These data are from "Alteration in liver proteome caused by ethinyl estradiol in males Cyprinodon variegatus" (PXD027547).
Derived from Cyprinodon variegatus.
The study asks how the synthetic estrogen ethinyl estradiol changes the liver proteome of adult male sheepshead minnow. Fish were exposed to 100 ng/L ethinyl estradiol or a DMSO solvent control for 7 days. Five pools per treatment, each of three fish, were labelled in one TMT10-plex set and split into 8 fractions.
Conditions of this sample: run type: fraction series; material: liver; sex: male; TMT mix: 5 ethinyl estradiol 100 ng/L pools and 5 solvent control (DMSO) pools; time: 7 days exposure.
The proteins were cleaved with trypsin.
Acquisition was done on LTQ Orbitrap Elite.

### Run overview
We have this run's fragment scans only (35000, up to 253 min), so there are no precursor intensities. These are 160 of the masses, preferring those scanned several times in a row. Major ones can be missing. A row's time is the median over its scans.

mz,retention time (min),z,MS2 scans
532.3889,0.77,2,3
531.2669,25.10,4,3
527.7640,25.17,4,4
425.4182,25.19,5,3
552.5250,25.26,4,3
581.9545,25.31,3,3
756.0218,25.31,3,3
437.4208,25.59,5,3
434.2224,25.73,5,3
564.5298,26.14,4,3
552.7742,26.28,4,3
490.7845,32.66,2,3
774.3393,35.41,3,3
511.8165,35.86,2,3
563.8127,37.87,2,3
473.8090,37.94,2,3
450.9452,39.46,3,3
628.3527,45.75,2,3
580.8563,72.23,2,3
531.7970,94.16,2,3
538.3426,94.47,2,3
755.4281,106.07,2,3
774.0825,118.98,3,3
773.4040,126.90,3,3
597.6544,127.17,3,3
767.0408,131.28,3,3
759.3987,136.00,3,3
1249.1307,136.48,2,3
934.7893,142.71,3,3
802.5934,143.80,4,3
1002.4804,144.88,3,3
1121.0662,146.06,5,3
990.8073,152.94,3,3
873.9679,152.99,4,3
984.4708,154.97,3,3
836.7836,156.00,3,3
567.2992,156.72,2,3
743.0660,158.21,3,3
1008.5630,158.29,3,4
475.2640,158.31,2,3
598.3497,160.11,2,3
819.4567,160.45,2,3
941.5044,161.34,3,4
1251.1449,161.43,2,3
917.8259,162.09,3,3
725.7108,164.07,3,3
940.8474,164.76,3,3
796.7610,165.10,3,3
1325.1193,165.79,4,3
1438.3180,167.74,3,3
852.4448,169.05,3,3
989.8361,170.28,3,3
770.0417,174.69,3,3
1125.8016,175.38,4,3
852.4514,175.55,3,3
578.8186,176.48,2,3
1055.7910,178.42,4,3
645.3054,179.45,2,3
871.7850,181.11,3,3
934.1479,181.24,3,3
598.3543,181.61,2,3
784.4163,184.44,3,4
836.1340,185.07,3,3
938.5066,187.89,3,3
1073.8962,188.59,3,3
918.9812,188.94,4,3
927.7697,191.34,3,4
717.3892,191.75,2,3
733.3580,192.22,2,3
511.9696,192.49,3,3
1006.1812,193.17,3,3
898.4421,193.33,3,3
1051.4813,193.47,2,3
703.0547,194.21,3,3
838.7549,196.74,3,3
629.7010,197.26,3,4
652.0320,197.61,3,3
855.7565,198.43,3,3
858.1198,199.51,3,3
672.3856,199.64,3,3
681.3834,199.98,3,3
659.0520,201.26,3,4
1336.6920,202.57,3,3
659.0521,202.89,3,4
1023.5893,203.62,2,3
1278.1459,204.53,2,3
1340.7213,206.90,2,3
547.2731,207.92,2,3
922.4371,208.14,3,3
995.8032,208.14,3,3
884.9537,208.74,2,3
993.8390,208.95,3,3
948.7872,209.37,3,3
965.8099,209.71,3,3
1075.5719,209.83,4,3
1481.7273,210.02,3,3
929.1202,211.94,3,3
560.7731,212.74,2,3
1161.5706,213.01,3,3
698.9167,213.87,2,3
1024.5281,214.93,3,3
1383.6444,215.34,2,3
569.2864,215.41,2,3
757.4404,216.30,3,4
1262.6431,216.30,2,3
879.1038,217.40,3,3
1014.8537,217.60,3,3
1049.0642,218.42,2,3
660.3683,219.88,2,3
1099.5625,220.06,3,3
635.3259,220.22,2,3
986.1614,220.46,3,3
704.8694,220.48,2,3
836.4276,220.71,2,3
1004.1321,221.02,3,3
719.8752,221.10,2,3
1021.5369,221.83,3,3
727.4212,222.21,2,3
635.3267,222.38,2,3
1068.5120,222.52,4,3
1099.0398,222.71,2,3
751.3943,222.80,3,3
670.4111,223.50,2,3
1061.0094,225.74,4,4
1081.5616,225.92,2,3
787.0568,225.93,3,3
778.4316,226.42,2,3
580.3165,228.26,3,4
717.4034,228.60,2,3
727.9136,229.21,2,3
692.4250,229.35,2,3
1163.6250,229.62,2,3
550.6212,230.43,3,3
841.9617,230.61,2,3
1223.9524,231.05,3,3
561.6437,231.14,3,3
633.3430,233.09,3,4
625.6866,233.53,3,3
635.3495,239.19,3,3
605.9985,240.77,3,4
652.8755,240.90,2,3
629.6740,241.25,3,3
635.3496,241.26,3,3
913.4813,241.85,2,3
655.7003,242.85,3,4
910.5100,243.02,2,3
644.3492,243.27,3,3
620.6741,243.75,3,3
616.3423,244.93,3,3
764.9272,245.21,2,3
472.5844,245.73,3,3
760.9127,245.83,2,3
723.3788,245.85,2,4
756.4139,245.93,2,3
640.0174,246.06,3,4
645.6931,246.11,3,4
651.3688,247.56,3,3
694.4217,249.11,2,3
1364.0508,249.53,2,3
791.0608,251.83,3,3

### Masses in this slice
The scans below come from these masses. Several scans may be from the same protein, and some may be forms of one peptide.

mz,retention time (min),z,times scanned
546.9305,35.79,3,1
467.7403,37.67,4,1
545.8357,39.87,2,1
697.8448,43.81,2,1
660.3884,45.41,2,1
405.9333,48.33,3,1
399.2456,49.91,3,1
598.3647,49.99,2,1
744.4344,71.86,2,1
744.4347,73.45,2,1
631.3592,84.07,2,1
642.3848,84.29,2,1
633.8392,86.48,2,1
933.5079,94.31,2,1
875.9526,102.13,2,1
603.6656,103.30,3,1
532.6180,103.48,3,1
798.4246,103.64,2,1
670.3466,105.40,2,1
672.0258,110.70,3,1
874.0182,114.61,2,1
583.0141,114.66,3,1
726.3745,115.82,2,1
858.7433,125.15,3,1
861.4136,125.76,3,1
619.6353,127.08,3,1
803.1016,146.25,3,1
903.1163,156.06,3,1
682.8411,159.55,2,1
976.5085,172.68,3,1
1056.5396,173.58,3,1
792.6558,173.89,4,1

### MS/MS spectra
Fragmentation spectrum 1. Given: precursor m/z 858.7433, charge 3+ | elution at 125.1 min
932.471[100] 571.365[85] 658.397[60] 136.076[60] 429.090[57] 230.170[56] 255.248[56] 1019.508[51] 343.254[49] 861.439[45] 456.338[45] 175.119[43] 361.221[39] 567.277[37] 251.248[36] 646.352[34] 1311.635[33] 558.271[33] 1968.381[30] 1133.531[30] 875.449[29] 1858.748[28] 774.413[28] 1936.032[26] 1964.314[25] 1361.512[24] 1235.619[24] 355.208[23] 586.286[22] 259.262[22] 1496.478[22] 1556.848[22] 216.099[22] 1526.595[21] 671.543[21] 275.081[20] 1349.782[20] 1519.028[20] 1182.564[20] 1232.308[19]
Top hit: (tmt)-ILN(deam)SC(cam)GGNSMGAYSASQGIDSVR
Confidence in the match: 0.99
Protein: alanine transaminase (A0A3Q2EGZ6)
Labelled peaks: y1 at 175.119; y3 at 361.221; y6 at 646.352; y7 at 774.413; y8 at 861.439; y10 at 1019.508; y11 at 1182.564; b1 at 343.254; b2 at 456.338; b3 at 571.365; b4 at 658.397; b6 at 875.449; b7 at 932.471; internal SQ at 216.099; internal C(cam)GG at 275.081; imm. Y at 136.076; tag ion at 230.170

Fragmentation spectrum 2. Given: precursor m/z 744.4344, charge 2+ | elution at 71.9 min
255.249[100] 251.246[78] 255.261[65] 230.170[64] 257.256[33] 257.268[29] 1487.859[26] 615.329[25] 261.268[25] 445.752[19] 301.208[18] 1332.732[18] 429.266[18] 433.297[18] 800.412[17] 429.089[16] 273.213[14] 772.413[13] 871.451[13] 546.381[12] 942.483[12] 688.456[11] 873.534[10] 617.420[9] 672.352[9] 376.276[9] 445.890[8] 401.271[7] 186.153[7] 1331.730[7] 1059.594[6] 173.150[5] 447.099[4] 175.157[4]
Top hit: (tmt)-AQAN(deam)GQAALGK(tmt)
Confidence in the match: 0.98
Protein: Fructose-bisphosphate aldolase (A0A3Q2CGC9)
Labelled peaks: y1 at 376.276; y2 at 433.297; y3 at 546.381; y4 at 617.420; y5 at 688.456; y7 at 873.534; y9 at 1059.594; b1 at 301.208; b2 at 429.266; b4 at 615.329; b5 at 672.352; b6 at 800.412; b7 at 871.451; b8 at 942.483; a1 at 273.213; a2 at 401.271; a6 at 772.413; p at 1487.859; tag ion at 230.170

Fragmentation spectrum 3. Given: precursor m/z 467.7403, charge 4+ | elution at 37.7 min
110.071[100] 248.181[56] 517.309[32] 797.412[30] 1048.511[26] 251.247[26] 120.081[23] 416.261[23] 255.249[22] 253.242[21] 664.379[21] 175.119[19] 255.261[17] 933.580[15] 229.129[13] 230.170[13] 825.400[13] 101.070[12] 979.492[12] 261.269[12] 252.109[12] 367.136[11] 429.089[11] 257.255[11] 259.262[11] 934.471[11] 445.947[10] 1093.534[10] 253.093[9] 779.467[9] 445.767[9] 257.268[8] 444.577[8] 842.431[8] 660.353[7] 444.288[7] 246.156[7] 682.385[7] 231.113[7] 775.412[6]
Top hit: (tmt)-GGHDAGSQHQFTGIAR
Confidence in the match: 0.90
Protein: ATP synthase membrane subunit k (A0A3Q2EDB8)
Labelled peaks: y1 at 175.119; y2 at 246.156; y4 at 416.261; y5 at 517.309; y6 at 664.379; y2-NH3 at 229.129; y7-NH3 at 775.412; p++ at 934.471; imm. Q at 101.070; imm. H at 110.071; imm. F at 120.081; tag ion at 230.170

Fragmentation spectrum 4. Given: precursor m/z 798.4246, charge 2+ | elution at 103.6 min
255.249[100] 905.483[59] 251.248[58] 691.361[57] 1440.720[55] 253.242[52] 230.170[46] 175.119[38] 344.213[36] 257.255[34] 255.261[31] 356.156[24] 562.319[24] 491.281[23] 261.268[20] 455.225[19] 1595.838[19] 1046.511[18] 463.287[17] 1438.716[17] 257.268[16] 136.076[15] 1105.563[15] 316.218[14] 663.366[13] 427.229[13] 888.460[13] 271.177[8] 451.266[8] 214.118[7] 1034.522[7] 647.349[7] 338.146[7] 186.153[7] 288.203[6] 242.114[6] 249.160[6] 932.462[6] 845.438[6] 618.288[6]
Top hit: (tmt)-NFAEPGSNVYLR
Confidence in the match: 0.99
Protein: Amylo-alpha-1, 6-glucosidase, 4-alpha-glucanotransferase a (A0A3Q2DR60)
Labelled peaks: y1 at 175.119; y2 at 288.203; y3 at 451.266; y8 at 905.483; y9 at 1034.522; y10 at 1105.563; b1 at 344.213; b2 at 491.281; b3 at 562.319; b4 at 691.361; b6 at 845.438; b7 at 932.462; b8 at 1046.511; y2-NH3 at 271.177; y5-NH3 at 647.349; y8-NH3 at 888.460; a1 at 316.218; a2 at 463.287; a4 at 663.366; p at 1595.838; internal NV at 214.118; internal PGS at 242.114; internal PGSN at 356.156; internal PGSNV at 455.225; internal PGSNVY at 618.288; imm. Y at 136.076; tag ion at 230.170

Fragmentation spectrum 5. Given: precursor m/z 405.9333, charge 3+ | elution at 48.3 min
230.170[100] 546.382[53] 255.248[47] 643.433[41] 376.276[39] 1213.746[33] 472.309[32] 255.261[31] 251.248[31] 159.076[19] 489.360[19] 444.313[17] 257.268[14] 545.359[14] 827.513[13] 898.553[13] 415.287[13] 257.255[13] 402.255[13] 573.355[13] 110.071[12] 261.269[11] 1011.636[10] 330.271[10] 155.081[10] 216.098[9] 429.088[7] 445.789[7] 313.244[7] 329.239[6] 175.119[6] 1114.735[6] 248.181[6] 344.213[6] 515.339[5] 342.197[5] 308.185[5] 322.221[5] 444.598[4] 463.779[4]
Top hit: TGGK(tmt)PGLK(tmt)
Confidence in the match: 0.99
Protein: Amylo-alpha-1, 6-glucosidase, 4-alpha-glucanotransferase a (A0A3Q2DR60)
Labelled peaks: y1 at 376.276; y2 at 489.360; y3 at 546.382; y4 at 643.433; y4++ at 322.221; y7 at 1114.735; b2 at 159.076; b3 at 216.098; b4 at 573.355; a4 at 545.359; internal GGK(tmt) at 472.309; tag ion at 230.170

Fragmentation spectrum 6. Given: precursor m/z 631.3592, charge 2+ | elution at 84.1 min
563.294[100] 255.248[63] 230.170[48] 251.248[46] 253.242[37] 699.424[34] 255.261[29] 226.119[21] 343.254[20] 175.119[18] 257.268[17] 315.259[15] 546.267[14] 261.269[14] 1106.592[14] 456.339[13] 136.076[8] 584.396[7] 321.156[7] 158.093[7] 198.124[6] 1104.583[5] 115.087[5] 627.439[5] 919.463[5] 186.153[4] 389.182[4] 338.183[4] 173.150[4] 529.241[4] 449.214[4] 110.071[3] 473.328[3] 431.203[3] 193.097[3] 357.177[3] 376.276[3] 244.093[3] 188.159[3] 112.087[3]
Top hit: (tmt)-IIQDPQYR
Confidence in the match: 0.99
Protein: Amylo-alpha-1, 6-glucosidase, 4-alpha-glucanotransferase a (A0A3Q2DR60)
Labelled peaks: y1 at 175.119; y2 at 338.183; y4 at 563.294; y7 at 919.463; b1 at 343.254; b2 at 456.339; b3 at 584.396; b4 at 699.424; y1-NH3 at 158.093; y2-NH3 at 321.156; y3-NH3 at 449.214; y4-NH3 at 546.267; a1 at 315.259; internal PQ-CO at 198.124; internal PQ at 226.119; internal QD at 244.093; internal IQD at 357.177; internal PQY at 389.182; imm. R-NH3 at 112.087; imm. Y at 136.076; tag ion at 230.170

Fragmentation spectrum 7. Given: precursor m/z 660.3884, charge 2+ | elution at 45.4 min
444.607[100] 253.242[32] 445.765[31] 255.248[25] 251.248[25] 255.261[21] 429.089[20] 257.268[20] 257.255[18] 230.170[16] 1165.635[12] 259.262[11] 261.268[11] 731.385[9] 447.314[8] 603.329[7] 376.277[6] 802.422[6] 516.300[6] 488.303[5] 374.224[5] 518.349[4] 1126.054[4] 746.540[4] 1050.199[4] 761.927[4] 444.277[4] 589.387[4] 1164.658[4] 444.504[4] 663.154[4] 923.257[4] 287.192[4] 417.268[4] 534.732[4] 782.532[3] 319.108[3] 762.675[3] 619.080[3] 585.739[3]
Top hit: (tmt)-GSAASQAAAK(tmt)
Confidence in the match: 0.90
Protein: Splicing factor 3B subunit 1 (A0A3Q2CCI5)
Labelled peaks: y1 at 376.277; y2 at 447.314; y3 at 518.349; y4 at 589.387; b1 at 287.192; b2 at 374.224; b4 at 516.300; b5 at 603.329; b6 at 731.385; b7 at 802.422; a3 at 417.268; a4 at 488.303; tag ion at 230.170

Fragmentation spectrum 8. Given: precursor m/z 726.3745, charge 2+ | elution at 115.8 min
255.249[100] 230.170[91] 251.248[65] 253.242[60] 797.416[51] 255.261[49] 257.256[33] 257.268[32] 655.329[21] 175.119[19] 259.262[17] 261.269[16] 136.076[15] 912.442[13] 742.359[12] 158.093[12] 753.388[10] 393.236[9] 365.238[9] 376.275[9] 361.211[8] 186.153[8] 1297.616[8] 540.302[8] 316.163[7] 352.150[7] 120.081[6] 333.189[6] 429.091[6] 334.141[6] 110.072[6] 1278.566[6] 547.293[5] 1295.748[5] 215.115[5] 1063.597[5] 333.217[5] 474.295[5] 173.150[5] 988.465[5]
Top hit: (tmt)-YFN(deam)SYTITGR
Confidence in the match: 0.99
Protein: ATP synthase membrane subunit k (A0A3Q2EDB8)
Labelled peaks: y1 at 175.119; y3 at 333.189; y7 at 797.416; y8 at 912.442; b1 at 393.236; b2 at 540.302; b3 at 655.329; b4 at 742.359; y1-NH3 at 158.093; y2-NH3 at 215.115; y3-NH3 at 316.163; b6-H2O at 988.465; a1 at 365.238; internal SYT-H2O at 334.141; internal SYT at 352.150; imm. F at 120.081; imm. Y at 136.076; tag ion at 230.170

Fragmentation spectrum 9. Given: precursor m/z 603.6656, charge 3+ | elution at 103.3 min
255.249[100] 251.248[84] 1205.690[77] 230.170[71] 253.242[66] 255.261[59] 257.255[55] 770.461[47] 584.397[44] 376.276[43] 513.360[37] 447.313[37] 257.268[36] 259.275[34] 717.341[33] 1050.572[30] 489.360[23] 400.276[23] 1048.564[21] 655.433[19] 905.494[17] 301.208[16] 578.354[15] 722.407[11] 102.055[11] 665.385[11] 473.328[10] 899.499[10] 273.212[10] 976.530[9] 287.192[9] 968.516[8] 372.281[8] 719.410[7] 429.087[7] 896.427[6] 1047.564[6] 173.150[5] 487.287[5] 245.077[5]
Top hit: (tmt)-GILAADESTGSMAK(tmt)
Confidence in the match: 0.99
Protein: Fructose-bisphosphate aldolase (A0A3Q2CGC9)
Labelled peaks: y1 at 376.276; y2 at 447.313; y3 at 578.354; y4 at 665.385; y5 at 722.407; b1 at 287.192; b2 at 400.276; b3 at 513.360; b4 at 584.397; b5 at 655.433; b6 at 770.461; b7 at 899.499; b8-H2O at 968.516; a2 at 372.281; imm. E at 102.055; tag ion at 230.170

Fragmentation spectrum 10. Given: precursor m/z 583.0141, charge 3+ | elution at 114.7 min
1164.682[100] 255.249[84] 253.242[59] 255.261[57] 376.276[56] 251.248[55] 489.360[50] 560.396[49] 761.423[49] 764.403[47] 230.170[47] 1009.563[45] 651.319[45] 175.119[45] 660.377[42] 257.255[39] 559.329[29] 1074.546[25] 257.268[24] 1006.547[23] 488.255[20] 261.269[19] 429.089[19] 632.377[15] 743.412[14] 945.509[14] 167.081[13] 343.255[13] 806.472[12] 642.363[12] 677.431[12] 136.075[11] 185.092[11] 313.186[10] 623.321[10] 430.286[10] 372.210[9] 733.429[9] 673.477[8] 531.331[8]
Top hit: (tmt)-ISETTPSELAIK(tmt)
Confidence in the match: 0.99
Protein: Fructose-bisphosphate aldolase (A0A3Q2CGC9)
Labelled peaks: y1 at 376.276; y2 at 489.360; y3 at 560.396; y4 at 673.477; b1 at 343.255; b2 at 430.286; b3 at 559.329; b4 at 660.377; b5 at 761.423; b7 at 945.509; b8 at 1074.546; b4-H2O at 642.363; b5-H2O at 743.412; a3 at 531.331; a4 at 632.377; a5 at 733.429; tag ion at 230.170

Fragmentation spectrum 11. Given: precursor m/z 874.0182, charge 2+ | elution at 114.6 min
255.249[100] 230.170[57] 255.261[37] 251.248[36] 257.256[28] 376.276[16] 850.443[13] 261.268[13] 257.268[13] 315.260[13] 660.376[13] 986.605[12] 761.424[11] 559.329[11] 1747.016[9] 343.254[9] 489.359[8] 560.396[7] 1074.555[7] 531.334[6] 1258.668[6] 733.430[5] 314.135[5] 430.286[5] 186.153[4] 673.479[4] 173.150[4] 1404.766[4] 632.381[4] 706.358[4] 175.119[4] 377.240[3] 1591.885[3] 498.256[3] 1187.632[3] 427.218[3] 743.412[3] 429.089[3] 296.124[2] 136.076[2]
Same neutral mass as scan 10, in a different charge state and at about the same time. The peaks in common include scan 10's b3, b4, b5, b8, y1, y2, y3 and y4.
Top hit: (tmt)-ISETTPSELAIK(tmt)
Confidence in the match: 0.99
Protein: Fructose-bisphosphate aldolase (A0A3Q2CGC9)
Labelled peaks: y1 at 376.276; y2 at 489.359; y3 at 560.396; y4 at 673.479; y7 at 986.605; y11 at 1404.766; b1 at 343.254; b2 at 430.286; b3 at 559.329; b4 at 660.376; b5 at 761.424; b8 at 1074.555; b9 at 1187.632; b10 at 1258.668; b5-H2O at 743.412; a1 at 315.260; a3 at 531.334; a4 at 632.381; a5 at 733.430; p at 1747.016; internal PSE-H2O at 296.124; internal PSE at 314.135; internal PSEL at 427.218; internal PSELA at 498.256; tag ion at 230.170

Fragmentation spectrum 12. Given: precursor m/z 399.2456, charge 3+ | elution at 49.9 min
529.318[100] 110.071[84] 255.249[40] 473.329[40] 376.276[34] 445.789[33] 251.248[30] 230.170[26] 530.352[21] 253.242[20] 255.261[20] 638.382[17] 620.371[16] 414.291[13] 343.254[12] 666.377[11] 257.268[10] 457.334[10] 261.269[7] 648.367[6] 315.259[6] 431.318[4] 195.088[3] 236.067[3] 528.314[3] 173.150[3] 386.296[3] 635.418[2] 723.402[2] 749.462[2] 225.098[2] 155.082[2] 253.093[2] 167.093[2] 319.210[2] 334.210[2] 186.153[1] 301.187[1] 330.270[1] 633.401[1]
Top hit: (tmt)-LADHGPK(tmt)
Confidence in the match: 0.99
Protein: Amylo-alpha-1, 6-glucosidase, 4-alpha-glucanotransferase a (A0A3Q2DR60)
Labelled peaks: y1 at 376.276; y2 at 473.329; y3 at 530.352; y4++ at 334.210; b1 at 343.254; b2 at 414.291; b3 at 529.318; b4 at 666.377; b5 at 723.402; b4-H2O at 648.367; a1 at 315.259; a2 at 386.296; a4 at 638.382; internal GP at 155.082; internal HG-CO at 167.093; internal HG at 195.088; internal DH-CO at 225.098; internal DH at 253.093; imm. H at 110.071; tag ion at 230.170

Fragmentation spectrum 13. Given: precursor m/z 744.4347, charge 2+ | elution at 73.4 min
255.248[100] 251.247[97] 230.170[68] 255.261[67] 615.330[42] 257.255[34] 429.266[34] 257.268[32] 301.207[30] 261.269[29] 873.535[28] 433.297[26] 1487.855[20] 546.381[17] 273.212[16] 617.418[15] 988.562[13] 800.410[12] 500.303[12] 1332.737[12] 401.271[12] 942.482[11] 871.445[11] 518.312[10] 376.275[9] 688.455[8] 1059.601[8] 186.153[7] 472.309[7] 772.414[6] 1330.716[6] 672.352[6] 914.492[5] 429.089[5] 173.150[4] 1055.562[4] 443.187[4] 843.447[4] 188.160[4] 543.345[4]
The same precursor as scan 2, but 2 min later. The peaks in common include scan 2's b8, y1, y2, y3, y4, y5, y7 and y9.
Top hit: (tmt)-AQAN(deam)GQAALGK(tmt)
Confidence in the match: 0.99
Protein: Fructose-bisphosphate aldolase (A0A3Q2CGC9)
Labelled peaks: y1 at 376.275; y2 at 433.297; y3 at 546.381; y4 at 617.418; y5 at 688.455; y7 at 873.535; y8 at 988.562; y9 at 1059.601; b1 at 301.207; b2 at 429.266; b3 at 500.303; b4 at 615.330; b5 at 672.352; b6 at 800.410; b7 at 871.445; b8 at 942.482; b9 at 1055.562; a1 at 273.212; a2 at 401.271; a3 at 472.309; a6 at 772.414; a7 at 843.447; a8 at 914.492; p at 1487.855; tag ion at 230.170

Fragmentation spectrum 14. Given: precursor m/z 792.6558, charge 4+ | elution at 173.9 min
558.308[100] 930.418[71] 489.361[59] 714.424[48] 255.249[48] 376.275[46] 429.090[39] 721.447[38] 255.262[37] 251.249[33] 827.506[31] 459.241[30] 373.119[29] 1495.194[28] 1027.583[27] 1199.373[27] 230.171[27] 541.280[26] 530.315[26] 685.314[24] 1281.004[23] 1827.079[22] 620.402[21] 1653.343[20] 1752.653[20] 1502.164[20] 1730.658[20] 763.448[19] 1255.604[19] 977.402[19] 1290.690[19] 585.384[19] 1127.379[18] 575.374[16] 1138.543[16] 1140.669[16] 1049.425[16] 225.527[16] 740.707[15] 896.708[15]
Top hit: (tmt)-DGGVPC(cam)DPDNIYLTTGASDGIVTMLK(tmt)
Confidence in the match: 0.90
Protein: alanine transaminase (A0A3Q2EGZ6)
Labelled peaks: y1 at 376.275; y2 at 489.361; y3 at 620.402; y4 at 721.447; b3 at 459.241; b4 at 558.308; b7 at 930.418; a4 at 530.315; internal PC(cam)D at 373.119; tag ion at 230.171
Likely also present: (tmt)-ELLELEALSASVESTGAAK(tmt)/3 at m/z 792.78, with y4 at 575.374; b3 at 585.384; b4 at 714.424; y6 at 763.448; b5 at 827.506; b7 at 1027.583; b8 at 1140.669

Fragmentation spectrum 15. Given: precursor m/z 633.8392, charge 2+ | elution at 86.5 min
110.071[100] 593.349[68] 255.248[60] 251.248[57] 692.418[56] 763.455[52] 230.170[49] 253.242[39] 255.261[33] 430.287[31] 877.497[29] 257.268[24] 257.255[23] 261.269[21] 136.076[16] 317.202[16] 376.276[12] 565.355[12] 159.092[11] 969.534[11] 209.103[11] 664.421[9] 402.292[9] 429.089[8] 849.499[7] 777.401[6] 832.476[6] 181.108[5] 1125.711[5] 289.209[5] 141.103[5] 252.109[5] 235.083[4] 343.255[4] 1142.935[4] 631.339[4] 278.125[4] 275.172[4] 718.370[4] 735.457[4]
Top hit: (tmt)-SLYVANHAY
Confidence in the match: 0.95
Protein: Fructose-bisphosphate aldolase (A0A3Q2CGC9)
Labelled peaks: b1 at 317.202; b2 at 430.287; b3 at 593.349; b4 at 692.418; b5 at 763.455; b6 at 877.497; a1 at 289.209; a2 at 402.292; a3 at 565.355; a4 at 664.421; a5 at 735.457; a6 at 849.499; internal HA-CO at 181.108; internal HA at 209.103; internal NH at 252.109; imm. H at 110.071; imm. Y at 136.076; tag ion at 230.170

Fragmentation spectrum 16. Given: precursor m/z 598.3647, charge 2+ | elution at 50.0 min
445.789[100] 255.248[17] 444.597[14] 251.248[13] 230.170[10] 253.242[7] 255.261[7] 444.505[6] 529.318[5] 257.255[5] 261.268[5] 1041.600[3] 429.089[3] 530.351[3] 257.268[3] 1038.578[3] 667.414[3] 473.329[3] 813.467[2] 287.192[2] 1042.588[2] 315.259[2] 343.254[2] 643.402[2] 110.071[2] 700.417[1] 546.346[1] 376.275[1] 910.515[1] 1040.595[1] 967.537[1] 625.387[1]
The same neutral mass as scan 12, at another charge and at about the same time. Recurring here: scan 12's b1, b3, y1, y2 and y3.
Top hit: (tmt)-LADHGPK(tmt)
Confidence in the match: 0.90
Protein: Amylo-alpha-1, 6-glucosidase, 4-alpha-glucanotransferase a (A0A3Q2DR60)
Labelled peaks: y1 at 376.275; y2 at 473.329; y3 at 530.351; y4 at 667.414; b1 at 343.254; b3 at 529.318; a1 at 315.259; imm. H at 110.071; tag ion at 230.170

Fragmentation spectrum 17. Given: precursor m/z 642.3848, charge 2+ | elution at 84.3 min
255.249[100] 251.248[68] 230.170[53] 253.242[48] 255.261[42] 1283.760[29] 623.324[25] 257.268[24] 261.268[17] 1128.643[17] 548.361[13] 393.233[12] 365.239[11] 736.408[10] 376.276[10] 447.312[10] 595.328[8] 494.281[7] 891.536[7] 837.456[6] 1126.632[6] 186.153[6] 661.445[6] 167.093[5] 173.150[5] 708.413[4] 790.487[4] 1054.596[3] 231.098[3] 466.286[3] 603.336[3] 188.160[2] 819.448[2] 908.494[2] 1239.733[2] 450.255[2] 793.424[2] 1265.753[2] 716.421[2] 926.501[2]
Top hit: (tmt)-YTEITAK(tmt)
Confidence in the match: 0.99
Protein: Amylo-alpha-1, 6-glucosidase, 4-alpha-glucanotransferase a (A0A3Q2DR60)
Labelled peaks: y1 at 376.276; y2 at 447.312; y3 at 548.361; y4 at 661.445; y5 at 790.487; y6 at 891.536; b1 at 393.233; b2 at 494.281; b3 at 623.324; b4 at 736.408; b5 at 837.456; b6 at 908.494; b5-H2O at 819.448; a1 at 365.239; a2 at 466.286; a3 at 595.328; a4 at 708.413; p at 1283.760; tag ion at 230.170

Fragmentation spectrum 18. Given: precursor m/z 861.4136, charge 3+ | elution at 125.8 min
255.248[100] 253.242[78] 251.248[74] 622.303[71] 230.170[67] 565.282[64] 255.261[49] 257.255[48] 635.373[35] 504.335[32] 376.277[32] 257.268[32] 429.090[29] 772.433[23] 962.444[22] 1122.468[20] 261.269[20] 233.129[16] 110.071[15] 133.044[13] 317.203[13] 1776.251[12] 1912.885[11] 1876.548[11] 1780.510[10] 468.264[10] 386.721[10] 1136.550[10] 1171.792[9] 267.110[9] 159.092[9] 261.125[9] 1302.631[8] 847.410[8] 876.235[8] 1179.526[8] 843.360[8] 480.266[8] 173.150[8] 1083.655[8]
Top hit: (tmt)-YGN(deam)GPQDC(cam)PYLWEHMQK(tmt)
Confidence in the match: 0.95
Protein: Amylo-alpha-1, 6-glucosidase, 4-alpha-glucanotransferase a (A0A3Q2DR60)
Labelled peaks: y1 at 376.277; y2 at 504.335; y3 at 635.373; y4 at 772.433; y4++ at 386.721; b3 at 565.282; b4 at 622.303; b6 at 847.410; b7 at 962.444; b8 at 1122.468; imm. H at 110.071; imm. C(cam) at 133.044; imm. W at 159.092; tag ion at 230.170

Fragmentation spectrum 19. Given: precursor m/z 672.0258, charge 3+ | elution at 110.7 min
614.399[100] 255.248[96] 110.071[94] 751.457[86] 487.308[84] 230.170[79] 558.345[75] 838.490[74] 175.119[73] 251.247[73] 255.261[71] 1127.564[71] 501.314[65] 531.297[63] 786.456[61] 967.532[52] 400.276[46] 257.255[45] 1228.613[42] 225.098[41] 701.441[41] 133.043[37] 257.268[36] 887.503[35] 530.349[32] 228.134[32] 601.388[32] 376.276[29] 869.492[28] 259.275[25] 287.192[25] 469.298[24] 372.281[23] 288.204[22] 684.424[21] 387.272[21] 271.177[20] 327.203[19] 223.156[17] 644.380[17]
Top hit: (tmt)-GLSADITC(cam)ESHLNVLR
Confidence in the match: 0.99
Protein: Amylo-alpha-1, 6-glucosidase, 4-alpha-glucanotransferase a (A0A3Q2DR60)
Labelled peaks: y1 at 175.119; y2 at 288.204; y3 at 387.272; y4 at 501.314; y5 at 614.399; y6 at 751.457; y7 at 838.490; y8 at 967.532; y9 at 1127.564; y10 at 1228.613; b1 at 287.192; b2 at 400.276; b3 at 487.308; b4 at 558.345; b6 at 786.456; b7 at 887.503; y2-NH3 at 271.177; b3-H2O at 469.298; b7-H2O at 869.492; a2 at 372.281; a4 at 530.349; internal SH at 225.098; internal LN at 228.134; internal LNV at 327.203; imm. H at 110.071; imm. C(cam) at 133.043; tag ion at 230.170

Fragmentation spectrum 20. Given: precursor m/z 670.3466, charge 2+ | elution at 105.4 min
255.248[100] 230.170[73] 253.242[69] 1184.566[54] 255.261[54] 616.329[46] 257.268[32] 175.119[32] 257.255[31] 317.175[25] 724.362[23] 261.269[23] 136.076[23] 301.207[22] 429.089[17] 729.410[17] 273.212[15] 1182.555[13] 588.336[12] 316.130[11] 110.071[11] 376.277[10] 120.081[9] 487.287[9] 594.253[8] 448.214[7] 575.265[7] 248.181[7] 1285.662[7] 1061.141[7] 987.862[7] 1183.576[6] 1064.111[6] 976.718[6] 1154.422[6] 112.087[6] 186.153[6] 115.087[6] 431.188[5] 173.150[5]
Top hit: (tmt)-AWELYGSER
Confidence in the match: 0.99
Protein: Glutathione synthetase (A0A3Q2ECY2)
Labelled peaks: y1 at 175.119; y4 at 448.214; y6 at 724.362; b1 at 301.207; b2 at 487.287; b3 at 616.329; b4 at 729.410; y4-NH3 at 431.188; y5-NH3 at 594.253; a1 at 273.212; a3 at 588.336; imm. R-NH3 at 112.087; imm. Y at 136.076; tag ion at 230.170

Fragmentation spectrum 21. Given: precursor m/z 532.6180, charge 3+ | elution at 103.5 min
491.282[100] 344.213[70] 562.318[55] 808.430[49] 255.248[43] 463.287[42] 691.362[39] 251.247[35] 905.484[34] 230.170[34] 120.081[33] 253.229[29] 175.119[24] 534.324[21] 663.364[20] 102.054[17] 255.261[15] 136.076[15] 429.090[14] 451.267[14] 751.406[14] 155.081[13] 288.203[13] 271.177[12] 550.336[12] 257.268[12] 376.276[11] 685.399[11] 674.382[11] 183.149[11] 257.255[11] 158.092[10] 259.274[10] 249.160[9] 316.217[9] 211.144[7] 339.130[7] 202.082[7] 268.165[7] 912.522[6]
Same neutral mass as scan 4, at another charge and at about the same time. The peaks in common include scan 4's b1, b2, b3, b4, y1, y2, y3 and y8.
Top hit: (tmt)-NFAEPGSNVYLR
Confidence in the match: 0.99
Protein: Amylo-alpha-1, 6-glucosidase, 4-alpha-glucanotransferase a (A0A3Q2DR60)
Labelled peaks: y1 at 175.119; y2 at 288.203; y3 at 451.267; y4 at 550.336; y6 at 751.406; y7 at 808.430; y8 at 905.484; b1 at 344.213; b2 at 491.282; b3 at 562.318; b4 at 691.362; y1-NH3 at 158.092; y2-NH3 at 271.177; a1 at 316.217; a2 at 463.287; a3 at 534.324; a4 at 663.364; internal PG at 155.081; internal SN at 202.082; imm. E at 102.054; imm. F at 120.081; imm. Y at 136.076; tag ion at 230.170

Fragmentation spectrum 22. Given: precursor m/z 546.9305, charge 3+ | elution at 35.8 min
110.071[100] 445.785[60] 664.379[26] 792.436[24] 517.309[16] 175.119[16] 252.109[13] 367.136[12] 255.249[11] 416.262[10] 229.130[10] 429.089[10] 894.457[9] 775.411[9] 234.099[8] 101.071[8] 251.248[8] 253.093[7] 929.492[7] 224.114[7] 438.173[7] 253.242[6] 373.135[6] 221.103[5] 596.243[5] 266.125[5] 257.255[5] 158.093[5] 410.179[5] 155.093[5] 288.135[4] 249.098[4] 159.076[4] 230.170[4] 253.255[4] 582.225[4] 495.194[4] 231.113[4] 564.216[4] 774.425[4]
Against scan 3, this peptide measures about 229.16 Da lighter. Recurring here: that scan's y1, y4, y5 and y6.
Top hit: GGHDAGSQHQFTGIAR
Confidence in the match: 0.99
Protein: ATP synthase membrane subunit k (A0A3Q2EDB8)
Labelled peaks: y1 at 175.119; y4 at 416.262; y5 at 517.309; y6 at 664.379; y7 at 792.436; y8 at 929.492; b3 at 252.109; b4 at 367.136; b5 at 438.173; b6 at 495.194; b7 at 582.225; y1-NH3 at 158.093; y2-NH3 at 229.130; y7-H2O at 774.425; y7-NH3 at 775.411; b3-H2O at 234.099; b7-H2O at 564.216; a3 at 224.114; a5 at 410.179; internal TG at 159.076; internal HD at 253.093; internal QH at 266.125; imm. Q at 101.071; imm. H at 110.071

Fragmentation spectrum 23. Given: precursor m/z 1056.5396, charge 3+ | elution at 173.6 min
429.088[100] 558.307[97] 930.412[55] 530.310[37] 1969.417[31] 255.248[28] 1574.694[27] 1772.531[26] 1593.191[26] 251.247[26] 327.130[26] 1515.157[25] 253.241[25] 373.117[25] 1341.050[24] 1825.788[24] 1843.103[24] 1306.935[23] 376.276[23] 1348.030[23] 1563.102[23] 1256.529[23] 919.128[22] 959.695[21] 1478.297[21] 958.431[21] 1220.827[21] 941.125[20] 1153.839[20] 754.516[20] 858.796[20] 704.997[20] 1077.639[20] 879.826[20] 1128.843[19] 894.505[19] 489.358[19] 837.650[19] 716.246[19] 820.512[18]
The same neutral mass as scan 14, in a different charge state and at about the same time. Recurring here: scan 14's b4, b7, y1 and y2.
Top hit: (tmt)-DGGVPC(cam)DPDNIYLTTGASDGIVTMLK(tmt)
Confidence in the match: 0.60
Protein: alanine transaminase (A0A3Q2EGZ6), if the peptide is right
Labelled peaks: y1 at 376.276; y2 at 489.358; y5 at 820.512; b4 at 558.307; b7 at 930.412; b10 at 1256.529; a4 at 530.310; internal PDN at 327.130; internal PC(cam)D at 373.117

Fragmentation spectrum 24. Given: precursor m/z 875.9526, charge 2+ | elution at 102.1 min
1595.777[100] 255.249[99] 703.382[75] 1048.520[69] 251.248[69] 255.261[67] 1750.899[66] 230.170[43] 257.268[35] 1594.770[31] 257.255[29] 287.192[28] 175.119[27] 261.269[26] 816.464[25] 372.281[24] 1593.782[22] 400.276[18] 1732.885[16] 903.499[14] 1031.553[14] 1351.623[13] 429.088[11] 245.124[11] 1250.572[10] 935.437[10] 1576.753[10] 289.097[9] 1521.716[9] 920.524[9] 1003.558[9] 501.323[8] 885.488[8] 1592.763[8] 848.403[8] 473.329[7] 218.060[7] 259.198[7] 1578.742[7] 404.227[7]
Top hit: (tmt)-GLTSDLSQVGC(cam)AASR
Confidence in the match: 0.99
Protein: Eukaryotic translation initiation factor 3 subunit F (EIF3F, A0A3Q2CT73)
Labelled peaks: y1 at 175.119; y4 at 404.227; y8 at 848.403; y9 at 935.437; y10 at 1048.520; y12 at 1250.572; y13 at 1351.623; b1 at 287.192; b2 at 400.276; b3 at 501.323; b5 at 703.382; b6 at 816.464; b7 at 903.499; b8 at 1031.553; y2-NH3 at 245.124; b7-H2O at 885.488; a1 at 259.198; a2 at 372.281; a3 at 473.329; a8 at 1003.558; p at 1750.899; internal GC(cam)A at 289.097; tag ion at 230.170

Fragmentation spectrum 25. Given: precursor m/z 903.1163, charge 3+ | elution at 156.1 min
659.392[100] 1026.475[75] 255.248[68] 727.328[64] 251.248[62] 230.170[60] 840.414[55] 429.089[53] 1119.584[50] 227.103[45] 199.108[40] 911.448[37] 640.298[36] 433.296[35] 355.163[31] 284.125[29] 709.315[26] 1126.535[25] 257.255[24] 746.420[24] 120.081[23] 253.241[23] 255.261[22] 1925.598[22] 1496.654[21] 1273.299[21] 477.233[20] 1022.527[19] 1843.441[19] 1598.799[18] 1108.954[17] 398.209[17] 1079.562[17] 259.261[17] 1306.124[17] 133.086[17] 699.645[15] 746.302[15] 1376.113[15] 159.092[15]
Top hit: (tmt)-SC(cam)YSLADQLSFSPEFSPEGK(tmt)
Confidence in the match: 0.99
Protein: Amylo-alpha-1, 6-glucosidase, 4-alpha-glucanotransferase a (A0A3Q2DR60)
Labelled peaks: y2 at 433.296; y4 at 659.392; y5 at 746.420; y7 at 1022.527; y8 at 1119.584; b2 at 477.233; b3 at 640.298; b4 at 727.328; b5 at 840.414; b6 at 911.448; b7 at 1026.475; b4-H2O at 709.315; internal PE-CO at 199.108; internal PE at 227.103; internal PEG at 284.125; imm. F at 120.081; tag ion at 230.170

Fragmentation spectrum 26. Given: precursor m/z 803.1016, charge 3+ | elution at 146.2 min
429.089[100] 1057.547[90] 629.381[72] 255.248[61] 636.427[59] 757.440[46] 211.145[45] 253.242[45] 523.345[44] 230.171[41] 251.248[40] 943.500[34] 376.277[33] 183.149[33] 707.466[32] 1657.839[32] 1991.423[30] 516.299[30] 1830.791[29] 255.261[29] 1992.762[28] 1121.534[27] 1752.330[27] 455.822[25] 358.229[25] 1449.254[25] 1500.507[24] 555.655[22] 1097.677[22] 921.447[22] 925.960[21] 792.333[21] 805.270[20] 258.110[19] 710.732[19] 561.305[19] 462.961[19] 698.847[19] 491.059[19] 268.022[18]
Top hit: (tmt)-QTGIQEGNIESDAQALFK(tmt)
Confidence in the match: 0.99
Protein: Annexin (A0A3Q2DYM4)
Labelled peaks: y1 at 376.277; y2 at 523.345; y3 at 636.427; y4 at 707.466; b1 at 358.229; b3 at 516.299; b4 at 629.381; b5 at 757.440; b7 at 943.500; b8 at 1057.547; tag ion at 230.171

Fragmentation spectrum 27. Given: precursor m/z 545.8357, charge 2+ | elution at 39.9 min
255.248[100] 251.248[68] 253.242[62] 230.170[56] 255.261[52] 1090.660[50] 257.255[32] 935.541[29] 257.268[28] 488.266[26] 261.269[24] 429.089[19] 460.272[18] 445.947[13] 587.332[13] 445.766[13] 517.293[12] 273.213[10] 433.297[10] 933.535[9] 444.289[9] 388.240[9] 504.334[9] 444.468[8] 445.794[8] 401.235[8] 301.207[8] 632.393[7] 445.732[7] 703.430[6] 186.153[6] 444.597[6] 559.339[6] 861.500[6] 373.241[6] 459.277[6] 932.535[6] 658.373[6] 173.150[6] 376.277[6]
Top hit: (tmt)-ASAQAGK(tmt)
Confidence in the match: 0.90
Protein: Talin 1 (A0A3Q2DFV7)
Labelled peaks: y1 at 376.277; y2 at 433.297; y3 at 504.334; y4 at 632.393; y5 at 703.430; b1 at 301.207; b2 at 388.240; b3 at 459.277; b4 at 587.332; b5 at 658.373; a1 at 273.213; a4 at 559.339; p at 1090.660; tag ion at 230.170

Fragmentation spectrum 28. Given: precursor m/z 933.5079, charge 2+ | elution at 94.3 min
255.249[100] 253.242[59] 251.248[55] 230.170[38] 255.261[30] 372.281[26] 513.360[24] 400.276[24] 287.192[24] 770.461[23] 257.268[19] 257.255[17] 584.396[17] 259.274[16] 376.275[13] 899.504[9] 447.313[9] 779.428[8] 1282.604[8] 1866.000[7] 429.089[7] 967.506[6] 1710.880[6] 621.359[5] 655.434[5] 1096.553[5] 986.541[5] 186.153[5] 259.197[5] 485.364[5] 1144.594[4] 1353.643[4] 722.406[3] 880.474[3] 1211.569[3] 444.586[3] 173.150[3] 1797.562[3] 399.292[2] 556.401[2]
Relative to scan 9, this peptide measures about 57.03 Da heavier. Recurring here: scan 9's b2, b3, b4, b5, b6, b7, y1 and y2. Shifted by that mass: that scan's y4 to 722.406, y5 to 779.428.
Top hit: (tmt)-GILAADESTGSM(cam)AK(tmt)
Confidence in the match: 0.75
Protein: Fructose-bisphosphate aldolase (A0A3Q2CGC9), if the peptide is right
Labelled peaks: y1 at 376.275; y2 at 447.313; y4 at 722.406; y5 at 779.428; y6 at 880.474; y7 at 967.506; y8 at 1096.553; y9 at 1211.569; y10 at 1282.604; y11 at 1353.643; b1 at 287.192; b2 at 400.276; b3 at 513.360; b4 at 584.396; b5 at 655.434; b6 at 770.461; b7 at 899.504; b8 at 986.541; a1 at 259.197; a2 at 372.281; a3 at 485.364; a4 at 556.401; p at 1866.000; tag ion at 230.170

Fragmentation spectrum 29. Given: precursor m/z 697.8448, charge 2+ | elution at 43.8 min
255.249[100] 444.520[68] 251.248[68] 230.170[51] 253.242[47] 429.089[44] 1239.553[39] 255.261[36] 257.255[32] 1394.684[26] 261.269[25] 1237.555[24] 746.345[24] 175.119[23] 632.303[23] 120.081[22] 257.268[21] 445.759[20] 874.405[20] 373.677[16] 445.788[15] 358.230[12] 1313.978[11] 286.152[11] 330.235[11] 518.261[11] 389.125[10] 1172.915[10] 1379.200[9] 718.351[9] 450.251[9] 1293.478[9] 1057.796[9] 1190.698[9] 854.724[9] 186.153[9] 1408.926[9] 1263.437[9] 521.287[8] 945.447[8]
Top hit: (tmt)-QC(cam)NNQAFQR
Confidence in the match: 0.99
Protein: ATP-dependent (S)-NAD(P)H-hydrate dehydratase (A0A3Q2D6V7)
Labelled peaks: y1 at 175.119; y3 at 450.251; y4 at 521.287; b1 at 358.230; b2 at 518.261; b3 at 632.303; b4 at 746.345; b5 at 874.405; b6 at 945.447; y2-NH3 at 286.152; y6-NH3++ at 373.677; a1 at 330.235; a4 at 718.351; p at 1394.684; internal C(cam)NN at 389.125; imm. F at 120.081; tag ion at 230.170

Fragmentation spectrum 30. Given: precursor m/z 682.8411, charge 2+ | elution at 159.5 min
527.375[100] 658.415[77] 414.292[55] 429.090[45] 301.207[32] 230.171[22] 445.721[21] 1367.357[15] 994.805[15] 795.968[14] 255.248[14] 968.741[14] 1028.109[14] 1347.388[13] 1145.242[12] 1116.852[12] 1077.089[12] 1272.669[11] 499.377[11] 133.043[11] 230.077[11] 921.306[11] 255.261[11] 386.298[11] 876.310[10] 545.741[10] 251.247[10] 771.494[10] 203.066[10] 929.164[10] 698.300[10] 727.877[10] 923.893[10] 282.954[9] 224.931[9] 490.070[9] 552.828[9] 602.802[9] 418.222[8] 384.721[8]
Top hit: (tmt)-ALLMLC(cam)GGDDA
Confidence in the match: 0.95
Protein: Annexin (A0A3Q2DYM4)
Labelled peaks: b1 at 301.207; b2 at 414.292; b3 at 527.375; b4 at 658.415; b5 at 771.494; a2 at 386.298; a3 at 499.377; internal GGD at 230.077; imm. C(cam) at 133.043; tag ion at 230.171

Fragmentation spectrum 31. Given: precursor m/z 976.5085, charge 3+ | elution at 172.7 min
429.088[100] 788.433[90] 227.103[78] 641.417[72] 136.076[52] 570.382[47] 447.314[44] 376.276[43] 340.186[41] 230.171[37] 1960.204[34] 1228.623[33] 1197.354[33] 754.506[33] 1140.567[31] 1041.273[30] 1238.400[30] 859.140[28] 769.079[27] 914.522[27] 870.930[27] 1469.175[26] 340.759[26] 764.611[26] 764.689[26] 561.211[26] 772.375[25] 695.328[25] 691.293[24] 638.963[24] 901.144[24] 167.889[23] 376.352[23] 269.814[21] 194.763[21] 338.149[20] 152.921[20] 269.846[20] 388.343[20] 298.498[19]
Top hit: (tmt)-QVLALC(cam)SYPELLSDSSFPEDAK(tmt)
Confidence in the match: 0.90
Protein: alanine transaminase (A0A3Q2EGZ6)
Labelled peaks: y1 at 376.276; y2 at 447.314; y5 at 788.433; b3 at 570.382; b4 at 641.417; b5 at 754.506; b6 at 914.522; internal PEL at 340.186; imm. Y at 136.076; tag ion at 230.171

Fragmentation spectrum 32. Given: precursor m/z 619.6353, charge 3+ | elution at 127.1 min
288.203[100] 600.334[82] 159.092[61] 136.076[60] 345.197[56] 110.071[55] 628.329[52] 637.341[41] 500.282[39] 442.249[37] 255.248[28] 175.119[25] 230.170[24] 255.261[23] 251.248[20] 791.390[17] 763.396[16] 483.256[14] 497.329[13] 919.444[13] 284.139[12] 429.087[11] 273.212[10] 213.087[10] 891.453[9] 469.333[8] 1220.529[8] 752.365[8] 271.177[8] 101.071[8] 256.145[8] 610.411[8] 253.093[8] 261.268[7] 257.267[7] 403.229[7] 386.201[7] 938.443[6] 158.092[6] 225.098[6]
Top hit: (tmt)-DPWYQWDHPDLR
Confidence in the match: 0.99
Protein: NADH dehydrogenase [ubiquinone] 1 beta subcomplex subunit 8, mitochondrial (A0A3Q2CFJ2)
Labelled peaks: y1 at 175.119; y2 at 288.203; y3 at 403.229; y4 at 500.282; y5 at 637.341; y6 at 752.365; y7 at 938.443; b1 at 345.197; b2 at 442.249; b3 at 628.329; b4 at 791.390; b5 at 919.444; y1-NH3 at 158.092; y2-NH3 at 271.177; y3-NH3 at 386.201; y4-NH3 at 483.256; a3 at 600.334; a4 at 763.396; a5 at 891.453; internal PD at 213.087; internal DH-CO at 225.098; internal DH at 253.093; internal PW-CO at 256.145; internal PW at 284.139; imm. Q at 101.071; imm. H at 110.071; imm. Y at 136.076; imm. W at 159.092; tag ion at 230.170

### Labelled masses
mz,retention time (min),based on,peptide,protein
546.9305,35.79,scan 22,GGHDAGSQHQFTGIAR,ATP synthase membrane subunit k (A0A3Q2EDB8)
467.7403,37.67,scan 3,(tmt)-GGHDAGSQHQFTGIAR,ATP synthase membrane subunit k (A0A3Q2EDB8)
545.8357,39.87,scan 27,(tmt)-ASAQAGK(tmt),Talin 1 (A0A3Q2DFV7)
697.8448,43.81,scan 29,(tmt)-QC(cam)NNQAFQR,ATP-dependent (S)-NAD(P)H-hydrate dehydratase (A0A3Q2D6V7)
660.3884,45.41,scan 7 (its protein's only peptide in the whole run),(tmt)-GSAASQAAAK(tmt),Splicing factor 3B subunit 1 (A0A3Q2CCI5) (rests on one peptide)
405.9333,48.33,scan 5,TGGK(tmt)PGLK(tmt),"Amylo-alpha-1, 6-glucosidase, 4-alpha-glucanotransferase a (A0A3Q2DR60)"
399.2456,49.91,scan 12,(tmt)-LADHGPK(tmt),"Amylo-alpha-1, 6-glucosidase, 4-alpha-glucanotransferase a (A0A3Q2DR60)"
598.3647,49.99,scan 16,(tmt)-LADHGPK(tmt),"Amylo-alpha-1, 6-glucosidase, 4-alpha-glucanotransferase a (A0A3Q2DR60)"
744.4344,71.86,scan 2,(tmt)-AQAN(deam)GQAALGK(tmt),Fructose-bisphosphate aldolase (A0A3Q2CGC9)
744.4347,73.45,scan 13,(tmt)-AQAN(deam)GQAALGK(tmt),Fructose-bisphosphate aldolase (A0A3Q2CGC9)
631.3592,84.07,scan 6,(tmt)-IIQDPQYR,"Amylo-alpha-1, 6-glucosidase, 4-alpha-glucanotransferase a (A0A3Q2DR60)"
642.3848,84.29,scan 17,(tmt)-YTEITAK(tmt),"Amylo-alpha-1, 6-glucosidase, 4-alpha-glucanotransferase a (A0A3Q2DR60)"
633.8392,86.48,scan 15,(tmt)-SLYVANHAY,Fructose-bisphosphate aldolase (A0A3Q2CGC9)
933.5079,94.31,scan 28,(tmt)-GILAADESTGSM(cam)AK(tmt) (uncertain),"Fructose-bisphosphate aldolase (A0A3Q2CGC9), if the peptide is right"
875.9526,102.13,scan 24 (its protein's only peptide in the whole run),(tmt)-GLTSDLSQVGC(cam)AASR,EIF3F (rests on one peptide)
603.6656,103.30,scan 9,(tmt)-GILAADESTGSMAK(tmt),Fructose-bisphosphate aldolase (A0A3Q2CGC9)
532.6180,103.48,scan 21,(tmt)-NFAEPGSNVYLR,"Amylo-alpha-1, 6-glucosidase, 4-alpha-glucanotransferase a (A0A3Q2DR60)"
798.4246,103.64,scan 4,(tmt)-NFAEPGSNVYLR,"Amylo-alpha-1, 6-glucosidase, 4-alpha-glucanotransferase a (A0A3Q2DR60)"
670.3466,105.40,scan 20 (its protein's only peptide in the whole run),(tmt)-AWELYGSER,Glutathione synthetase (A0A3Q2ECY2) (rests on one peptide)
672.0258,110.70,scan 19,(tmt)-GLSADITC(cam)ESHLNVLR,"Amylo-alpha-1, 6-glucosidase, 4-alpha-glucanotransferase a (A0A3Q2DR60)"
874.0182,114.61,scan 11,(tmt)-ISETTPSELAIK(tmt),Fructose-bisphosphate aldolase (A0A3Q2CGC9)
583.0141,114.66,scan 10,(tmt)-ISETTPSELAIK(tmt),Fructose-bisphosphate aldolase (A0A3Q2CGC9)
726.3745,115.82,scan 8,(tmt)-YFN(deam)SYTITGR,ATP synthase membrane subunit k (A0A3Q2EDB8)
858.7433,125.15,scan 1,(tmt)-ILN(deam)SC(cam)GGNSMGAYSASQGIDSVR,alanine transaminase (A0A3Q2EGZ6)
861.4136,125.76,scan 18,(tmt)-YGN(deam)GPQDC(cam)PYLWEHMQK(tmt),"Amylo-alpha-1, 6-glucosidase, 4-alpha-glucanotransferase a (A0A3Q2DR60)"
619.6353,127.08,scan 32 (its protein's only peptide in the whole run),(tmt)-DPWYQWDHPDLR,"NADH dehydrogenase [ubiquinone] 1 beta subcomplex subunit 8, mitochondrial (A0A3Q2CFJ2) (rests on one peptide)"
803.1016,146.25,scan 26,(tmt)-QTGIQEGNIESDAQALFK(tmt),Annexin (A0A3Q2DYM4)
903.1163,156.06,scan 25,(tmt)-SC(cam)YSLADQLSFSPEFSPEGK(tmt),"Amylo-alpha-1, 6-glucosidase, 4-alpha-glucanotransferase a (A0A3Q2DR60)"
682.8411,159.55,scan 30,(tmt)-ALLMLC(cam)GGDDA,Annexin (A0A3Q2DYM4)
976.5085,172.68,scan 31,(tmt)-QVLALC(cam)SYPELLSDSSFPEDAK(tmt),alanine transaminase (A0A3Q2EGZ6)
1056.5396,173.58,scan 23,(tmt)-DGGVPC(cam)DPDNIYLTTGASDGIVTMLK(tmt) (uncertain),"alanine transaminase (A0A3Q2EGZ6), if the peptide is right"
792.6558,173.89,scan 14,(tmt)-DGGVPC(cam)DPDNIYLTTGASDGIVTMLK(tmt),alanine transaminase (A0A3Q2EGZ6)

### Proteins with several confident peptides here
- Scans 1, 14 and 31: 3 peptides of alanine transaminase (A0A3Q2EGZ6). These scans cover residues 104-125, 131-153 and 164-189 of its 516 residues. Scan 23 may belong here too.
- Scans 2, 9, 10, 11, 13 and 15: 4 peptides of Fructose-bisphosphate aldolase (A0A3Q2CGC9). These scans cover residues 29-42, 154-165, 332-342 and 355-363 of its 363 residues. Scan 28 may belong here too.
- Scans 3, 8 and 22: 2 peptides of ATP synthase membrane subunit k (A0A3Q2EDB8). These scans cover residues 2-27 of its 58 residues.
- Scans 4, 5, 6, 12, 16, 17, 18, 19, 21 and 25: 8 peptides of Amylo-alpha-1, 6-glucosidase, 4-alpha-glucanotransferase a (A0A3Q2DR60). These scans cover residues 173-192, 272-287, 325-340, 407-413, 468-479 and 493-516 of its 593 residues.
- Scans 26 and 30: 2 peptides of Annexin (A0A3Q2DYM4). These scans cover residues 160-177 and 307-317 of its 317 residues.